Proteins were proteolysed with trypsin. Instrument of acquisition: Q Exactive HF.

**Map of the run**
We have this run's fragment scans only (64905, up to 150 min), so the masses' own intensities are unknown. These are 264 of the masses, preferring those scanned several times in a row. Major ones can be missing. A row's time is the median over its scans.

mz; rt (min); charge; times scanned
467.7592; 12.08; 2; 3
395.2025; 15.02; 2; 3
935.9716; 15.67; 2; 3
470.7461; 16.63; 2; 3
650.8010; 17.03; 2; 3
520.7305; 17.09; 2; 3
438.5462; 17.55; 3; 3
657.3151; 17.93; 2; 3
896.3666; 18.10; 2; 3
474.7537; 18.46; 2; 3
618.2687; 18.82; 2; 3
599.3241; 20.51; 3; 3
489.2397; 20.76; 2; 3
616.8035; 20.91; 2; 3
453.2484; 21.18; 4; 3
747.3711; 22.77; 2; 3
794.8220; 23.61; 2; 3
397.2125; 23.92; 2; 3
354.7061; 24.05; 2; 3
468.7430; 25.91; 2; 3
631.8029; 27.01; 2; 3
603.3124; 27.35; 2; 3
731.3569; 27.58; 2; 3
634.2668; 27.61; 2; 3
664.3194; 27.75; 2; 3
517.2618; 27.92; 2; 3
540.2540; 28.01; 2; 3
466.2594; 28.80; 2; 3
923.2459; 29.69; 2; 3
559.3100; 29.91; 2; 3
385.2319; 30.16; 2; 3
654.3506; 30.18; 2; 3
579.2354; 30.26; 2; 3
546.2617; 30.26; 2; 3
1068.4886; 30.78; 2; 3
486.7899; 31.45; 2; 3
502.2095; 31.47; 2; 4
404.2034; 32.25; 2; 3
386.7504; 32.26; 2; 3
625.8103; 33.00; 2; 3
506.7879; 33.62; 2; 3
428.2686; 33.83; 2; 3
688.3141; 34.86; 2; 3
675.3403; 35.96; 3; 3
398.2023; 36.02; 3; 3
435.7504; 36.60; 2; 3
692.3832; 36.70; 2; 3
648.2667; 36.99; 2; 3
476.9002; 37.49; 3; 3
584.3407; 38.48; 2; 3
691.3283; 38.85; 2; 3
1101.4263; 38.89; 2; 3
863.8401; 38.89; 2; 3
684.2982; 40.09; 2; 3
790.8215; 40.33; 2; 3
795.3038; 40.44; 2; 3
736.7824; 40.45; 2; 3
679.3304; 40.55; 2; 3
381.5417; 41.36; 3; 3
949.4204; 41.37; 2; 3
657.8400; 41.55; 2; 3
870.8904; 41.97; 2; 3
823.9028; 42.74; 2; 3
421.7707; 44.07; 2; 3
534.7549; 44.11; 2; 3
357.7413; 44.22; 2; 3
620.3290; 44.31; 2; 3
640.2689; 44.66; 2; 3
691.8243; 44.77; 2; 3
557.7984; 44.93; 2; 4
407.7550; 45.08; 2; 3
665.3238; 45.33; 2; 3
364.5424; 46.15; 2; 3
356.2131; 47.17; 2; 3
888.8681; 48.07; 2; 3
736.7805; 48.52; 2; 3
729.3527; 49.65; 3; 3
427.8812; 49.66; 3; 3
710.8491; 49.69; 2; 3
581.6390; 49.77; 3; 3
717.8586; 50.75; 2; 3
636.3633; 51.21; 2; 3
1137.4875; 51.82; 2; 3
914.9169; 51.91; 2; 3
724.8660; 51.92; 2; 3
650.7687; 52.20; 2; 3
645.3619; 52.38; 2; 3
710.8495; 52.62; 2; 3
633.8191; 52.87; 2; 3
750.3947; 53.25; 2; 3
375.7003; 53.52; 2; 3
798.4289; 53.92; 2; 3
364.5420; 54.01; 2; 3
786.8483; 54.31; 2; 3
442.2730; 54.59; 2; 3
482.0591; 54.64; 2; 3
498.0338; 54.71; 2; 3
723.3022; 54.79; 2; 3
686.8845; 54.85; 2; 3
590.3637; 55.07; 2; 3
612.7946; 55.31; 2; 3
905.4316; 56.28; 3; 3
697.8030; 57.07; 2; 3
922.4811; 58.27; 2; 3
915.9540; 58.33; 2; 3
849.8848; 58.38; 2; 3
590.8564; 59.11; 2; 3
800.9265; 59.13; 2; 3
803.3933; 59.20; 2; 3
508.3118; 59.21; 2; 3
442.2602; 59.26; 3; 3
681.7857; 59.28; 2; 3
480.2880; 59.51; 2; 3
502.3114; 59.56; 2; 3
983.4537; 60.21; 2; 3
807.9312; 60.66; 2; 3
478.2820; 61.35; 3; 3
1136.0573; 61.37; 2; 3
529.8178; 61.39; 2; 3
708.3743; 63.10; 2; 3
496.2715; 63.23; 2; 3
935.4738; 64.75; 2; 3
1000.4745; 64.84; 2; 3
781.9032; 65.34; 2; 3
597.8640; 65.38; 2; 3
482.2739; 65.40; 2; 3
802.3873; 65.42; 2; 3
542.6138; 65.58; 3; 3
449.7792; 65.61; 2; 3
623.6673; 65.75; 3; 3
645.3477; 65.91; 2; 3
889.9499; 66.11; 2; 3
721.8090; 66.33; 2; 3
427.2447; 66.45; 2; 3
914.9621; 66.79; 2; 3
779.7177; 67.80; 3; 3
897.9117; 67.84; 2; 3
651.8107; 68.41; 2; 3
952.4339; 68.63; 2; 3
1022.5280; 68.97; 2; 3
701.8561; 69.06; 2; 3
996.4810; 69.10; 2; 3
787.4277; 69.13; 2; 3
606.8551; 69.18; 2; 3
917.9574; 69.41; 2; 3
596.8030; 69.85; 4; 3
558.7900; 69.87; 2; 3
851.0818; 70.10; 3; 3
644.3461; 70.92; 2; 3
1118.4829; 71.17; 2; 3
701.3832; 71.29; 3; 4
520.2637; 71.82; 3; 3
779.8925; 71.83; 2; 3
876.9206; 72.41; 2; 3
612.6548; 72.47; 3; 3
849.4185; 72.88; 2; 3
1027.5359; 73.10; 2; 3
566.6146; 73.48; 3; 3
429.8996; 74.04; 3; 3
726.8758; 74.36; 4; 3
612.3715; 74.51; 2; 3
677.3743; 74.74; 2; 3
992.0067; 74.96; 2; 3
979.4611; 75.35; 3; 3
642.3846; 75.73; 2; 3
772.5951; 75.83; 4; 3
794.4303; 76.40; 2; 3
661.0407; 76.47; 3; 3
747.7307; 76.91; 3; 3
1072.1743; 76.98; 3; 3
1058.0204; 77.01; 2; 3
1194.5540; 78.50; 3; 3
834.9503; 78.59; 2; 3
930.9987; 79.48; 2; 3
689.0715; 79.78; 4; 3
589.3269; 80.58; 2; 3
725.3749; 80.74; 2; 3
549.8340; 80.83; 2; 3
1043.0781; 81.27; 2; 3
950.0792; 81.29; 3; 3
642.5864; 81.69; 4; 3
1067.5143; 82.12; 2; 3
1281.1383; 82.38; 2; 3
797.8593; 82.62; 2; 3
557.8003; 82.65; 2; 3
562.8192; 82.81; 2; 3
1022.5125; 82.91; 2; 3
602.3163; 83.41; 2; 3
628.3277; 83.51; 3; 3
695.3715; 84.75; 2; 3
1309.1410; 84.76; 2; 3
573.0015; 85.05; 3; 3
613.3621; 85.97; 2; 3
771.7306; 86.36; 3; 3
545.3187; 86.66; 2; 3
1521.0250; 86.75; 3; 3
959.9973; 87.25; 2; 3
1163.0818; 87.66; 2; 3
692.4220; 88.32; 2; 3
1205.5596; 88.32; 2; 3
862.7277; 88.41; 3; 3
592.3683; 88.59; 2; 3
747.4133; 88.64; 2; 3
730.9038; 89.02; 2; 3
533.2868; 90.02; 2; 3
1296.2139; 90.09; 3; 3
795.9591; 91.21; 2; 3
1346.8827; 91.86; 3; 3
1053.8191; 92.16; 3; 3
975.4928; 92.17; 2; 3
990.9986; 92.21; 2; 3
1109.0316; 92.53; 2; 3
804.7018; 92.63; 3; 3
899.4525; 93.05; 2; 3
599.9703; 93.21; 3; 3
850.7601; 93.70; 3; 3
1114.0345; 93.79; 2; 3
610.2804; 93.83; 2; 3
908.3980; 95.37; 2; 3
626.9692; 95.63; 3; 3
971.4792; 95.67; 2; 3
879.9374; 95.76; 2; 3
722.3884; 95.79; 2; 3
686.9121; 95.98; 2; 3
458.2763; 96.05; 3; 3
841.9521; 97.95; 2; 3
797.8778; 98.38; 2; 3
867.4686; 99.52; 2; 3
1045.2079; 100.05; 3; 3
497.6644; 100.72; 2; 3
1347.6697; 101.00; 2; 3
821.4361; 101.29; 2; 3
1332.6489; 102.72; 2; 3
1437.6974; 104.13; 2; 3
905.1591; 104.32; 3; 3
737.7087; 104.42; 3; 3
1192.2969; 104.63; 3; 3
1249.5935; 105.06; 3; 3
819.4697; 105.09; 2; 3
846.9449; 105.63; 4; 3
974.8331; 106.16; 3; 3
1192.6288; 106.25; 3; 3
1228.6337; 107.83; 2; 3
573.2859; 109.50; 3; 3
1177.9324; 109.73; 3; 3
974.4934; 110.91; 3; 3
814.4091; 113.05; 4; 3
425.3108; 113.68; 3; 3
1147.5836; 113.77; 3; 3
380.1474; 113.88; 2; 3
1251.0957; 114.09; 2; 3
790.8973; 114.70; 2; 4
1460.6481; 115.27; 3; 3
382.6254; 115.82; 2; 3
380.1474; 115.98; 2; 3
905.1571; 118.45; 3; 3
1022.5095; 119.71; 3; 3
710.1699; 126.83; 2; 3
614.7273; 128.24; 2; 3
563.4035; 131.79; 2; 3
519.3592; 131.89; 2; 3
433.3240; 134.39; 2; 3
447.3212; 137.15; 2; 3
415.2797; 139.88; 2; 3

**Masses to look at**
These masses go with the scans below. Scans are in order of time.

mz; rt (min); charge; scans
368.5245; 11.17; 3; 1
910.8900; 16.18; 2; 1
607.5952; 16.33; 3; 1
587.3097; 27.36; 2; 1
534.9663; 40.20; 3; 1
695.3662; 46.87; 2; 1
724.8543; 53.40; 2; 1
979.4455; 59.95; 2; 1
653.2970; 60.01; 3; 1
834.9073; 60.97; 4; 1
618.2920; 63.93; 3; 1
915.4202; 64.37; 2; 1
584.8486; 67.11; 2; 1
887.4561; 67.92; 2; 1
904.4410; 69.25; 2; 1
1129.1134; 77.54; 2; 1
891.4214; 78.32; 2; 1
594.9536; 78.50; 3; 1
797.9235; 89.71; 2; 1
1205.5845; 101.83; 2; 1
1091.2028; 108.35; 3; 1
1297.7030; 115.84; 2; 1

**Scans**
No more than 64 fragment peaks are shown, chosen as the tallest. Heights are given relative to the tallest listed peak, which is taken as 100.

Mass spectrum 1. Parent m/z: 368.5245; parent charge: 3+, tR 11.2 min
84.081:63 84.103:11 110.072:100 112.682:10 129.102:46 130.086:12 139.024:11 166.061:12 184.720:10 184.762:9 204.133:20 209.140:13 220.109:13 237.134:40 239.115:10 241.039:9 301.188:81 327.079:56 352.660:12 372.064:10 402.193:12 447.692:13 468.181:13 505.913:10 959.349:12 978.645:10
Sequences that fit:
- VHVHTNDPGK 85%
Peak labels: 84.081 is imm K-NH3, 110.072 is imm H, 129.102 is y1-H2O, 130.086 is y1-NH3, 204.133 is y2, 209.140 is a2, 237.134 is b2, 239.115 is int. HT, 301.188 is y3, 402.193 is b7(2+), 468.181 is int. HTND

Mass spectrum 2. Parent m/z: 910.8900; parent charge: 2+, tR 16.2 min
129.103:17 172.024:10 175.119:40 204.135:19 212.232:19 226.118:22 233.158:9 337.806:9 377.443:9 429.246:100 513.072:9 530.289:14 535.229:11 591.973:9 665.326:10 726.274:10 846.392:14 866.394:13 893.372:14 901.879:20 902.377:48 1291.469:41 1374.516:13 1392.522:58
Sequences that fit:
- EC[+57.0215]SDDRNEGVETPQGK 90%
Peak labels: 129.103 is y1-H2O, 204.135 is y2, 226.118 is int. PQ, 429.246 is y4, 530.289 is y5, 665.326 is y12(2+), 901.879 is parent-H2O(2+), 902.377 is parent-NH3(2+), 1291.469 is b11, 1374.516 is b12-H2O, 1392.522 is b12

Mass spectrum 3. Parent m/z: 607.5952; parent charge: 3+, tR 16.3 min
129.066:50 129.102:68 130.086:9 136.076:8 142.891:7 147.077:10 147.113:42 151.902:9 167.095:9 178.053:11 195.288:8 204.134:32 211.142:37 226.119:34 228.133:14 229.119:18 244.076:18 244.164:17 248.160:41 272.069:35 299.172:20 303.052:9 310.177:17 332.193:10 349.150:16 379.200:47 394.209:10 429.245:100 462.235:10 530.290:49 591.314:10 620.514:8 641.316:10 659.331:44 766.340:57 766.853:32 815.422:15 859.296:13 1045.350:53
Same neutral mass as scan 2, at another charge and at about the same time. The peaks in common include scan 2's y2, y4 and y5.
Sequences that fit:
- EC[+57.0215]SDDRNEGVETPQGK 99%
Peak labels: 129.102 is y1-H2O, 130.086 is y1-NH3, 147.113 is y1, 204.134 is y2, 226.119 is int. PQ, 229.119 is int. VE, 272.069 is b2-H2O, 332.193 is y3, 429.245 is y4, 530.290 is y5, 641.316 is y6-H2O, 659.331 is y6, 766.340 is y14(2+), 815.422 is y8, 859.296 is b7-H2O, 1045.350 is b9-H2O

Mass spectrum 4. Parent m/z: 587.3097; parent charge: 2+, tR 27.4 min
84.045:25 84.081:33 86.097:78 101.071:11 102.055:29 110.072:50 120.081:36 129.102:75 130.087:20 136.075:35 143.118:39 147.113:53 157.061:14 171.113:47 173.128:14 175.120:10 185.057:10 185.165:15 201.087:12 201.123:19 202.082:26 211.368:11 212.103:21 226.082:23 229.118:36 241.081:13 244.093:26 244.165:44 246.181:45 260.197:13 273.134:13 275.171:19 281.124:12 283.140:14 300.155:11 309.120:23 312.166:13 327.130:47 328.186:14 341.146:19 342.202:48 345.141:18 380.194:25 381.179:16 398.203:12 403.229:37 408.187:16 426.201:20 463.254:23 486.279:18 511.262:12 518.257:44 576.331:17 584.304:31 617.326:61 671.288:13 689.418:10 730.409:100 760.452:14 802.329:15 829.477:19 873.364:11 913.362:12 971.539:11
Sequences that fit:
- ENTVIVDGAGAK 99%
Peak labels: 84.045 is imm E-H2O, 84.081 is imm K-NH3, 86.097 is imm L/I, 102.055 is a1, 129.102 is y1-H2O, 130.087 is y1-NH3, 147.113 is y1, 201.123 is y2-NH3, 226.082 is b2-H2O, 244.093 is b2, 275.171 is y3, 327.130 is b3-H2O, 328.186 is int. IVD, 345.141 is b3, 403.229 is y5, 426.201 is b4-H2O, 518.257 is y6, 617.326 is y7, 730.409 is y8, 829.477 is y9

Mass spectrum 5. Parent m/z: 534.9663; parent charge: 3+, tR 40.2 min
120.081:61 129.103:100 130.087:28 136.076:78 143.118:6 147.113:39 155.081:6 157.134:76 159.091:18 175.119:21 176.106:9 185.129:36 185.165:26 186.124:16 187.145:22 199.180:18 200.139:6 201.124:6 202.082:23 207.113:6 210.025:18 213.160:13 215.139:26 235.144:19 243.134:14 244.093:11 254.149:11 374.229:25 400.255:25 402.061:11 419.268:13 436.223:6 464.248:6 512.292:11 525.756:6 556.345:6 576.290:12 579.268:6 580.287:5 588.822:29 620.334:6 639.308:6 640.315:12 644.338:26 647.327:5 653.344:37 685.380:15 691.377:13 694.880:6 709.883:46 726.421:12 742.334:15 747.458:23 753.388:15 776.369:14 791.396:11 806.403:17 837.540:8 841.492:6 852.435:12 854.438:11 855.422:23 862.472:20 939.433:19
Sequences that fit:
- ALLEADKDYRPALK 90%
Peak labels: 129.103 is y1-H2O, 130.087 is y1-NH3, 136.076 is imm Y, 147.113 is y1, 157.134 is a2, 185.129 is b2, 374.229 is y6(2+), 588.822 is y10(2+), 644.338 is y11-H2O(2+), 653.344 is y11(2+), 709.883 is y12(2+), 747.458 is y6, 862.472 is y7

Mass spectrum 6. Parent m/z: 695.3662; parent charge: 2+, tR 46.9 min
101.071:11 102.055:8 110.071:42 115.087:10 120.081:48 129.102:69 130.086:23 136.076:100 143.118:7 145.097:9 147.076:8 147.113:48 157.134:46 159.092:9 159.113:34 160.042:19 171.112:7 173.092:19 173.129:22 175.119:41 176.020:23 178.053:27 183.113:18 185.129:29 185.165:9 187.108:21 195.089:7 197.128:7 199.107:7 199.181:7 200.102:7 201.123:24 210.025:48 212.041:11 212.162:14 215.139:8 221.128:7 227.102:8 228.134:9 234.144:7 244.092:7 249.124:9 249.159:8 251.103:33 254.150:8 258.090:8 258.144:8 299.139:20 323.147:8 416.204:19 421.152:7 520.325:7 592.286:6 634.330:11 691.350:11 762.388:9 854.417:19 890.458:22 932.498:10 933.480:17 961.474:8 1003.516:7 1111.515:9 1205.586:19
Sequences that fit:
- ALSDAGLQASELSK 80%
Peak labels: 101.071 is imm Q, 102.055 is imm E, 129.102 is y1-H2O, 130.086 is y1-NH3, 147.113 is y1, 157.134 is a2, 185.129 is b2, 234.144 is y2, 254.150 is b3-H2O, 634.330 is y6, 762.388 is y7, 932.498 is y9, 1003.516 is y10, 1205.586 is y12

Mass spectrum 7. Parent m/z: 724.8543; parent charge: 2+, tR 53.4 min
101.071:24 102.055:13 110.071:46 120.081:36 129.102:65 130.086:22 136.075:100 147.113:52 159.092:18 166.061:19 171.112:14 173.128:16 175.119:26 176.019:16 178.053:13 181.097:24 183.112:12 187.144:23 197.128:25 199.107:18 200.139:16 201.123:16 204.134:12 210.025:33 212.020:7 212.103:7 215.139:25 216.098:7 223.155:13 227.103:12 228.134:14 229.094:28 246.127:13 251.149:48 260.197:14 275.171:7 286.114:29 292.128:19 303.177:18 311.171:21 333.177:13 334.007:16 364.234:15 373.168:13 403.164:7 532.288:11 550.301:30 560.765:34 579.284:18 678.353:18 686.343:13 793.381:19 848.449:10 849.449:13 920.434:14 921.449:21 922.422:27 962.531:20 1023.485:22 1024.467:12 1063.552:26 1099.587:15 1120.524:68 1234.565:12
Sequences that fit:
- LTNPTEDVFEQR 99%
Peak labels: 101.071 is imm Q, 102.055 is imm E, 120.081 is imm F, 175.119 is y1, 187.144 is a2, 197.128 is b2-H2O, 215.139 is b2, 303.177 is y2, 311.171 is b3-H2O, 560.765 is y9(2+), 579.284 is y4, 678.353 is y5, 793.381 is y6, 922.422 is y7, 1120.524 is y9, 1234.565 is y10

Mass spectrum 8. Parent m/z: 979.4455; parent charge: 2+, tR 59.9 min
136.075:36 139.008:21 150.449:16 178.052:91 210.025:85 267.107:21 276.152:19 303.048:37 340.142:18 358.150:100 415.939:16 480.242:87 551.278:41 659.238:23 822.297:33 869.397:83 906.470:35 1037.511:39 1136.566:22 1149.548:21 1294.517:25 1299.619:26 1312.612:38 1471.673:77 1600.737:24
Sequences that fit:
- YGHEGDYVMGANIAGFEK 99%
Peak labels: 136.075 is imm Y, 267.107 is int. HE, 276.152 is y2, 340.142 is b3-H2O, 358.150 is b3, 480.242 is y4, 551.278 is y5, 659.238 is b6, 822.297 is b7, 869.397 is y16(2+), 906.470 is y9, 1037.511 is y10, 1136.566 is y11, 1294.517 is b12, 1299.619 is y12, 1471.673 is y14, 1600.737 is y15

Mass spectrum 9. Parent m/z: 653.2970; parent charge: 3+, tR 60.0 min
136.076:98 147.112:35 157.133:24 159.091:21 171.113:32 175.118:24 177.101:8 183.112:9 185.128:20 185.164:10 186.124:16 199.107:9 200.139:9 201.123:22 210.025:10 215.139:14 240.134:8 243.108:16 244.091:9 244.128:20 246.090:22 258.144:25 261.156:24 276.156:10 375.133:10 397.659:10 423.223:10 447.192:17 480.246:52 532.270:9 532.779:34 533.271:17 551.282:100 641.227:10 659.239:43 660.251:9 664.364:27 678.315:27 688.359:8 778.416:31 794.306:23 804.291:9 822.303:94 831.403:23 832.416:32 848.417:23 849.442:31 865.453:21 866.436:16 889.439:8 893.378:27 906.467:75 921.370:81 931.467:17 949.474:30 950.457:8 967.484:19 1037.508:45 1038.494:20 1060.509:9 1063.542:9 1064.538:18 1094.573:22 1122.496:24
The same neutral mass as scan 8, at another charge and at about the same time. Recurring here: scan 8's b6, b7, y2, y4, y5, y9 and y10.
Sequences that fit:
- YGHEGDYVMGANIAGFEK 99%
Peak labels: 136.076 is imm Y, 147.112 is y1, 157.133 is int. IA-CO, 185.128 is int. IA, 243.108 is int. GAN, 258.144 is y2-H2O, 276.156 is y2, 423.223 is y3, 480.246 is y4, 533.271 is y5-H2O, 551.282 is y5, 641.227 is b6-H2O, 659.239 is b6, 664.364 is y6, 778.416 is y7, 794.306 is a7, 804.291 is b7-H2O, 822.303 is b7, 832.416 is y8-NH3, 849.442 is y8, 889.439 is y9-NH3, 893.378 is a8, 906.467 is y9, 921.370 is b8, 1037.508 is y10

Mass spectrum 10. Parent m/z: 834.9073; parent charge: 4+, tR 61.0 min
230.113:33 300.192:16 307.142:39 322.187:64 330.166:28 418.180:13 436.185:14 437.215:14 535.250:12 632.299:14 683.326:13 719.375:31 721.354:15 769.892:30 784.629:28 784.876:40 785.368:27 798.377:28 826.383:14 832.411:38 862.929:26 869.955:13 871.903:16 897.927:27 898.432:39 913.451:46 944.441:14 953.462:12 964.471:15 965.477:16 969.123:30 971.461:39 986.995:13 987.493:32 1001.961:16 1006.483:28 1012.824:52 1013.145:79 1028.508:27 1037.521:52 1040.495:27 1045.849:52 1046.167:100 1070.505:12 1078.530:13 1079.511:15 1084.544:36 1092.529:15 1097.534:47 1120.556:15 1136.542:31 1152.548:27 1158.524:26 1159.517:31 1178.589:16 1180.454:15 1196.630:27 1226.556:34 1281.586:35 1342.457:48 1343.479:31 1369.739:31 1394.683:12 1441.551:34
Sequences that fit:
- TVVMGIRPENVHDSQMFIETSKDSVVEC[+57.0215]K as its M+1 isotope 99%
Peak labels: 300.192 is b3, 307.142 is y2, 418.180 is y3-H2O, 436.185 is y3, 535.250 is y4, 632.299 is y11-H2O(2+), 721.354 is y6, 784.629 is y27(4+), 784.876 is y27(4+) M+1, 832.411 is b15(2+), 897.927 is b16(2+), 898.432 is b16(2+) M+1, 944.441 is y16(2+), 964.471 is y8, 965.477 is y8 M+1, 969.123 is y25(3+), 971.461 is b17(2+), 1001.961 is y17(2+), 1012.824 is y26(3+), 1045.849 is y27(3+), 1070.505 is y18(2+), 1092.529 is b19(2+), 1152.548 is y10, 1196.630 is b11, 1281.586 is y11, 1394.683 is y12

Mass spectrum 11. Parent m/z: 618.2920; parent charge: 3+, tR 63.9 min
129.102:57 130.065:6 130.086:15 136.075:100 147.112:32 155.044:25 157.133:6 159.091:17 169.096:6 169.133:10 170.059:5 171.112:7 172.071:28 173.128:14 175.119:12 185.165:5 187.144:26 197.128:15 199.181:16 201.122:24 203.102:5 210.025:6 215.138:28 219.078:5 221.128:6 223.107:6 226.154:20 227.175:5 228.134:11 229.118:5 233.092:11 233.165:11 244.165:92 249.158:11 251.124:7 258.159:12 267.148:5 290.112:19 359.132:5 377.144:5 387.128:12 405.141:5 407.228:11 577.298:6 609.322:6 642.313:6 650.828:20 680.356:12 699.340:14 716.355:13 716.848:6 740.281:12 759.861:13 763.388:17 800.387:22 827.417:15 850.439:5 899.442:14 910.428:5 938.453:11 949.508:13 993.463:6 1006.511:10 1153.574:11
Sequences that fit:
- GNYSMFFDKYEQVPK 99%
Peak labels: 129.102 is y1-H2O, 130.086 is y1-NH3, 136.075 is imm Y, 147.112 is y1, 155.044 is b2-NH3, 169.133 is int. VP-CO, 172.071 is b2, 197.128 is int. VP, 219.078 is int. SM, 226.154 is y2-H2O, 228.134 is int. QV, 244.165 is y2, 405.141 is b4-NH3, 577.298 is y9(2+), 642.313 is y10-NH3(2+), 650.828 is y10(2+), 716.355 is y11(2+), 759.861 is y12(2+), 763.388 is y6, 1006.511 is y8, 1153.574 is y9

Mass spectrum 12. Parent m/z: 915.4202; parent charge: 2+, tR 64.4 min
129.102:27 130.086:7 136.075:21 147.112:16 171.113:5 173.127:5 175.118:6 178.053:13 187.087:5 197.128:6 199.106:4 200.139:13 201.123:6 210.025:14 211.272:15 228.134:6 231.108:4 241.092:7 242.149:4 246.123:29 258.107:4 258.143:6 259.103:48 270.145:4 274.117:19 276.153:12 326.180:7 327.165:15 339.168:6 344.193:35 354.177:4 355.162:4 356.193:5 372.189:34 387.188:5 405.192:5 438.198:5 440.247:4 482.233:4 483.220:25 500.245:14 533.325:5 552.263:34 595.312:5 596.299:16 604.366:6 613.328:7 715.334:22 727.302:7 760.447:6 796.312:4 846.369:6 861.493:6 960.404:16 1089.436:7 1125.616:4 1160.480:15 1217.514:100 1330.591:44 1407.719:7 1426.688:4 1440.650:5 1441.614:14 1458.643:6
Sequences that fit:
- GSNIQIGAENMYFEEK 99%
Peak labels: 129.102 is y1-H2O, 130.086 is y1-NH3, 136.075 is imm Y, 147.112 is y1, 171.113 is int. IG, 200.139 is int. NI-CO, 228.134 is int. NI, 231.108 is a3, 241.092 is b3-H2O, 242.149 is int. IQ, 258.107 is int. GAE, 258.143 is y2-H2O, 259.103 is b3, 276.153 is y2, 344.193 is a4, 354.177 is b4-H2O, 355.162 is b4-NH3, 356.193 is int. NIQ, 372.189 is b4, 387.188 is y3-H2O, 405.192 is y3, 482.233 is b5-H2O, 483.220 is b5-NH3, 500.245 is b5, 552.263 is y4, 595.312 is b6-H2O, 596.299 is b6-NH3, 613.328 is b6, 715.334 is y5, 846.369 is y6, 960.404 is y7, 1089.436 is y8, 1160.480 is y9, 1217.514 is y10, 1330.591 is y11, 1440.650 is y12-H2O, 1441.614 is y12-NH3, 1458.643 is y12

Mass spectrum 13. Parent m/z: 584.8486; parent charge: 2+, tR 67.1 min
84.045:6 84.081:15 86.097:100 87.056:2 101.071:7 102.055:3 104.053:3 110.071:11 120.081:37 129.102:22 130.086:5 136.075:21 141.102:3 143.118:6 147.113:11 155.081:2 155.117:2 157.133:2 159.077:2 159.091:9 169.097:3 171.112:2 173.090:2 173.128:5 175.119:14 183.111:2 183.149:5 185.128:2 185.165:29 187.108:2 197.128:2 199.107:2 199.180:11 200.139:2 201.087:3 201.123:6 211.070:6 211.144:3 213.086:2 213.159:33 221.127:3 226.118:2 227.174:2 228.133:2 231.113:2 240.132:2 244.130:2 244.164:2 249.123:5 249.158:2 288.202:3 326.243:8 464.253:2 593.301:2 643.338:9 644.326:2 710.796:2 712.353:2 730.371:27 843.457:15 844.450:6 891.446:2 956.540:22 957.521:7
Sequences that fit:
- IVLISPEELR 85%
Peak labels: 84.045 is imm E-H2O, 86.097 is imm L/I, 102.055 is imm E, 173.128 is int. IS-CO, 175.119 is y1, 183.111 is int. IS-H2O, 185.165 is a2, 199.180 is int. LI-CO, 201.123 is int. IS, 213.159 is b2, 227.174 is int. LI, 288.202 is y2, 326.243 is b3, 643.338 is y5, 730.371 is y6, 843.457 is y7, 956.540 is y8

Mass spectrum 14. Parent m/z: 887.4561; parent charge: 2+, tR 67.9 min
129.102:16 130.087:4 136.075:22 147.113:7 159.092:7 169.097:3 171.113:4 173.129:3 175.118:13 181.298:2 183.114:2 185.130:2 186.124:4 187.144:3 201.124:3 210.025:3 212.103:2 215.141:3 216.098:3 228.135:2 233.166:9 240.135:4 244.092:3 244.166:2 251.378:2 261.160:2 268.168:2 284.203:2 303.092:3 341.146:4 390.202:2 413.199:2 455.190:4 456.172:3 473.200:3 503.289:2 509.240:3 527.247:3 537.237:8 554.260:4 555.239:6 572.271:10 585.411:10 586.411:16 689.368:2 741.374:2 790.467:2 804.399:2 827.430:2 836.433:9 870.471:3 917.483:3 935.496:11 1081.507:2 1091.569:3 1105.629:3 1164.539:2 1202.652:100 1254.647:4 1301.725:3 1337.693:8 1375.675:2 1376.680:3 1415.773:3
Sequences that fit:
- AGTENVPGIVGYGVAAE[+14.0157]R 35%
Peak labels: 136.075 is imm Y, 171.113 is int. GI, 175.118 is y1, 212.103 is b3-H2O, 216.098 is int. EN-CO, 228.135 is int. GVA, 244.092 is int. EN, 268.168 is int. PGI, 341.146 is b4-H2O, 455.190 is b5-H2O, 456.172 is b5-NH3, 473.200 is b5, 554.260 is b6-H2O, 555.239 is b6-NH3, 572.271 is b6, 836.433 is y8, 917.483 is y9-H2O, 935.496 is y9, 1202.652 is y12, 1301.725 is y13, 1415.773 is y14

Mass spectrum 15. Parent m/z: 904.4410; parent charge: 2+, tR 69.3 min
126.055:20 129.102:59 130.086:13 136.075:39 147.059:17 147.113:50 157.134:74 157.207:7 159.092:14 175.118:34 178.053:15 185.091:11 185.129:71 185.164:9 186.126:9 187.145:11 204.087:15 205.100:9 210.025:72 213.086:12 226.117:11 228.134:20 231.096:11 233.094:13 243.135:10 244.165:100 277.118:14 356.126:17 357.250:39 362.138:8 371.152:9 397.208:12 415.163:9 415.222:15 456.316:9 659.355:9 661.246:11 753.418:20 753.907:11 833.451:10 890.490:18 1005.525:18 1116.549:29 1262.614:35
Sequences that fit:
- AIETMEQDGTFEVLPK 99%
Peak labels: 129.102 is y1-H2O, 130.086 is y1-NH3, 147.113 is y1, 157.134 is a2, 185.129 is b2, 205.100 is int. TM-CO, 213.086 is int. ET-H2O, 231.096 is int. ET, 233.094 is int. TM, 243.135 is int. IE, 244.165 is y2, 277.118 is int. FE, 357.250 is y3, 362.138 is int. ETM, 397.208 is b4-H2O, 415.222 is b4, 456.316 is y4, 890.490 is y8, 1005.525 is y9, 1116.549 is y10-NH3, 1262.614 is y11

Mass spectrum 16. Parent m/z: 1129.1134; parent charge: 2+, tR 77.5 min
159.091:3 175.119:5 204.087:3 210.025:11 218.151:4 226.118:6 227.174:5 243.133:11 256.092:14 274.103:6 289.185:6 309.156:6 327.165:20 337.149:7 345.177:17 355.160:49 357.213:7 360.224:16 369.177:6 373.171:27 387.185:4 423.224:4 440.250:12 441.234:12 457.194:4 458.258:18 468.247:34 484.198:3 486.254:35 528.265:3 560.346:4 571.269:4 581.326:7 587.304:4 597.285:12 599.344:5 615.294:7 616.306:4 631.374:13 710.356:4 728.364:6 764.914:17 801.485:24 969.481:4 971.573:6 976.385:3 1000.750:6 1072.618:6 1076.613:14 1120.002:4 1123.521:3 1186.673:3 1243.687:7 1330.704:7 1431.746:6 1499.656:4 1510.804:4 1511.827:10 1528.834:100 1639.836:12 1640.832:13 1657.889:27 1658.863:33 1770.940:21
Sequences that fit:
- EGSVIIEPTSGNTGIGLAAAATVK as its M+1 isotope 99%
Peak labels: 227.174 is int. II, 243.133 is int. IE, 256.092 is b3-H2O, 274.103 is b3, 345.177 is a4, 355.160 is b4-H2O, 357.213 is int. GSVI, 373.171 is b4, 441.234 is int. IEPT, 458.258 is a5, 468.247 is b5-H2O, 486.254 is b5, 560.346 is y6, 581.326 is b6-H2O, 599.344 is b6, 631.374 is y7, 764.914 is y17(2+), 801.485 is y9, 971.573 is y11, 1072.618 is y12, 1186.673 is y13, 1243.687 is y14, 1510.804 is y17-H2O, 1511.827 is y17-NH3, 1528.834 is y17, 1639.836 is y18-H2O, 1640.832 is y18-NH3, 1657.889 is y18, 1770.940 is y19

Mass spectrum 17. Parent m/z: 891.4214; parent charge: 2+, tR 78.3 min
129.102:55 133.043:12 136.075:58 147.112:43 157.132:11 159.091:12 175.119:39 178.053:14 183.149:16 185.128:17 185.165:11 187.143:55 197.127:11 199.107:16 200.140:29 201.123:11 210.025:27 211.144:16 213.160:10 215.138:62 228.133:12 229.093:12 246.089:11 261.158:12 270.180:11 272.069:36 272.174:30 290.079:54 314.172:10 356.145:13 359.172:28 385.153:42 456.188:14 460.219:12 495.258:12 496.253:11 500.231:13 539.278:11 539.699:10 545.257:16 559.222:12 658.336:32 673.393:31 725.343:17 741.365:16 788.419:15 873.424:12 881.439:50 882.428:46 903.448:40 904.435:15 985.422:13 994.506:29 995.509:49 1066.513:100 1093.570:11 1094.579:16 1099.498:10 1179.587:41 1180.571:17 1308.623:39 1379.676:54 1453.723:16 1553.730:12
Sequences that fit:
- EC[+57.0215]IAEIYDDATAAAIR 99%
Peak labels: 133.043 is imm C(cam), 136.075 is imm Y, 175.119 is y1, 272.069 is b2-H2O, 290.079 is b2, 314.172 is int. IAE, 385.153 is b3-H2O, 456.188 is b4-H2O, 673.393 is y7, 788.419 is y8, 882.428 is parent-H2O(2+), 903.448 is y9, 1066.513 is y10, 1179.587 is y11, 1308.623 is y12, 1379.676 is y13

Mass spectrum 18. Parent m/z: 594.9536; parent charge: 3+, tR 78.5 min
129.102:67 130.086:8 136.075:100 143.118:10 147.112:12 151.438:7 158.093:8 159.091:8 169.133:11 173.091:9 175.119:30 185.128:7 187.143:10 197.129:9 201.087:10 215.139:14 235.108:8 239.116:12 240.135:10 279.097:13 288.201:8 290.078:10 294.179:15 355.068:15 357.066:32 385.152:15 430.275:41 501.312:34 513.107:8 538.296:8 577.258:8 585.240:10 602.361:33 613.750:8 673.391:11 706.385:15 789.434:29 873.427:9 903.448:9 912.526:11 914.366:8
Sequences that fit:
- EC[+57.0215]IAEIYDDATAAAIR as its M+1 isotope 99%
Peak labels: 136.075 is imm Y, 158.093 is y1-NH3, 173.091 is int. AT, 175.119 is y1, 185.128 is int. IA, 201.087 is int. AE, 279.097 is int. YD, 288.201 is y2, 290.078 is b2, 385.152 is b3-H2O, 430.275 is y4, 501.312 is y5, 585.240 is b5-H2O, 602.361 is y6, 673.391 is y7, 903.448 is y9

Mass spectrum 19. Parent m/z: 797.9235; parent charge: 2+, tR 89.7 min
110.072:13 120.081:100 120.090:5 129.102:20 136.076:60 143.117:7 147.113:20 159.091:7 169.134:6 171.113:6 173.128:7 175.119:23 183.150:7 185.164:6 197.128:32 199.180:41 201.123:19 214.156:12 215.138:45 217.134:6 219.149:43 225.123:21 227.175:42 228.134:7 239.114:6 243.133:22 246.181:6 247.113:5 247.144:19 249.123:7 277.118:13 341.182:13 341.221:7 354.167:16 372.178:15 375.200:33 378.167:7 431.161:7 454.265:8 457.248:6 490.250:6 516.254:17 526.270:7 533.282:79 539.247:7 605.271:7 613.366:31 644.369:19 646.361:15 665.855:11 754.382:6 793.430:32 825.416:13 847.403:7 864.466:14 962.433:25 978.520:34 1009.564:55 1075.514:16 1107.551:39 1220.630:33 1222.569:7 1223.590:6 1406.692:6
Sequences that fit:
- FVQLENAFLPFNR 99%
Peak labels: 120.081 is imm F, 175.119 is y1, 219.149 is a2, 247.144 is b2, 375.200 is b3, 516.254 is y4-NH3, 533.282 is y4, 646.361 is y5, 665.855 is y11-H2O(2+), 793.430 is y6, 864.466 is y7, 978.520 is y8, 1107.551 is y9, 1220.630 is y10

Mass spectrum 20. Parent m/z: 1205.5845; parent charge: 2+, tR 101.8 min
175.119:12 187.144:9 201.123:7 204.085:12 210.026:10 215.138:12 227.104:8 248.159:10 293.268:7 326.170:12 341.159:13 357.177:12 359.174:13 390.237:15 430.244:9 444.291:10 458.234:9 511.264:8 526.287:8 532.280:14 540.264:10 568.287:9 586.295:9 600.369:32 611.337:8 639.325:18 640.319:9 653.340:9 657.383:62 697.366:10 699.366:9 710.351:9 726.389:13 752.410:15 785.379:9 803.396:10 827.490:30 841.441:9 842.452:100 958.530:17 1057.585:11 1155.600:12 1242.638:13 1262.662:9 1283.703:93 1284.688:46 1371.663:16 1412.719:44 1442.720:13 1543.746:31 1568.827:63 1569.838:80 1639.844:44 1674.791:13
Sequences that fit:
- AVTTTDFMTAESAEIPWDVIGR 90%
Peak labels: 175.119 is y1, 444.291 is y4, 842.452 is y7, 1155.600 is y10, 1242.638 is y11, 1371.663 is y12, 1442.720 is y13, 1543.746 is y14, 1674.791 is y15

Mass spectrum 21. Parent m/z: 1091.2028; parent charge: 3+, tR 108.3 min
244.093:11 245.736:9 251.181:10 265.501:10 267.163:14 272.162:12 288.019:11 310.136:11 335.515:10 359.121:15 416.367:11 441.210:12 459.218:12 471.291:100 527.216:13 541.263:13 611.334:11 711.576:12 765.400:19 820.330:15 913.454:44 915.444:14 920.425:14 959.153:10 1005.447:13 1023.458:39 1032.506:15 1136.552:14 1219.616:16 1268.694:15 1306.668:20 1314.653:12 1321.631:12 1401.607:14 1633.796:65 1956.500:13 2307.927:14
Sequences that fit:
- SGNTVVQYADQDVFLPTEGLIEEYMPNLK as its M+1 isotope 55%
Peak labels: 359.121 is int. DQD, 441.210 is b5-H2O, 459.218 is b5, 471.291 is y4, 541.263 is b6-NH3, 611.334 is int. PTEGLI, 765.400 is y6, 1136.552 is y9, 1306.668 is y11, 1633.796 is y14

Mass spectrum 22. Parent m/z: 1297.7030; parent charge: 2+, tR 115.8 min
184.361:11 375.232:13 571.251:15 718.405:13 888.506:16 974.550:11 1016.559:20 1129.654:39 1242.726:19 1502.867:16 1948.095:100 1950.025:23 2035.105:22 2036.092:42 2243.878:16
Sequences that fit:
- DTGATLSPFNSFLLLQGLETLSLR as its M+1 isotope 90%
Peak labels: 375.232 is y3, 718.405 is y6, 888.506 is y8, 974.550 is y17(2+), 1016.559 is y9, 1129.654 is y10, 1242.726 is y11, 1502.867 is y13, 1948.095 is y17, 2035.105 is y18, 2036.092 is y18 M+1

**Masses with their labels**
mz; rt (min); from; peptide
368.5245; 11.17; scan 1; VHVHTNDPGK
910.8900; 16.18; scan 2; EC[+57.0215]SDDRNEGVETPQGK
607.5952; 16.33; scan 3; EC[+57.0215]SDDRNEGVETPQGK
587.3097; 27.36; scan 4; ENTVIVDGAGAK
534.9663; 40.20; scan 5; ALLEADKDYRPALK
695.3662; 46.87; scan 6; ALSDAGLQASELSK (uncertain)
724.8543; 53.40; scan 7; LTNPTEDVFEQR
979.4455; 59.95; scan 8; YGHEGDYVMGANIAGFEK
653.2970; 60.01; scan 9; YGHEGDYVMGANIAGFEK
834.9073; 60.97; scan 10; TVVMGIRPENVHDSQMFIETSKDSVVEC[+57.0215]K as its M+1 isotope
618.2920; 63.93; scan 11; GNYSMFFDKYEQVPK
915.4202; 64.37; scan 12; GSNIQIGAENMYFEEK
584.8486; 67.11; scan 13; IVLISPEELR
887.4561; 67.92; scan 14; AGTENVPGIVGYGVAAE[+14.0157]R (only a guess)
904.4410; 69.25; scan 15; AIETMEQDGTFEVLPK
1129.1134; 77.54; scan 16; EGSVIIEPTSGNTGIGLAAAATVK as its M+1 isotope
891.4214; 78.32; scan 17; EC[+57.0215]IAEIYDDATAAAIR
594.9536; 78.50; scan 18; EC[+57.0215]IAEIYDDATAAAIR as its M+1 isotope
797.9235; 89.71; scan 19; FVQLENAFLPFNR
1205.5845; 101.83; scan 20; AVTTTDFMTAESAEIPWDVIGR
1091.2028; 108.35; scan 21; SGNTVVQYADQDVFLPTEGLIEEYMPNLK as its M+1 isotope (uncertain)
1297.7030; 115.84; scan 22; DTGATLSPFNSFLLLQGLETLSLR as its M+1 isotope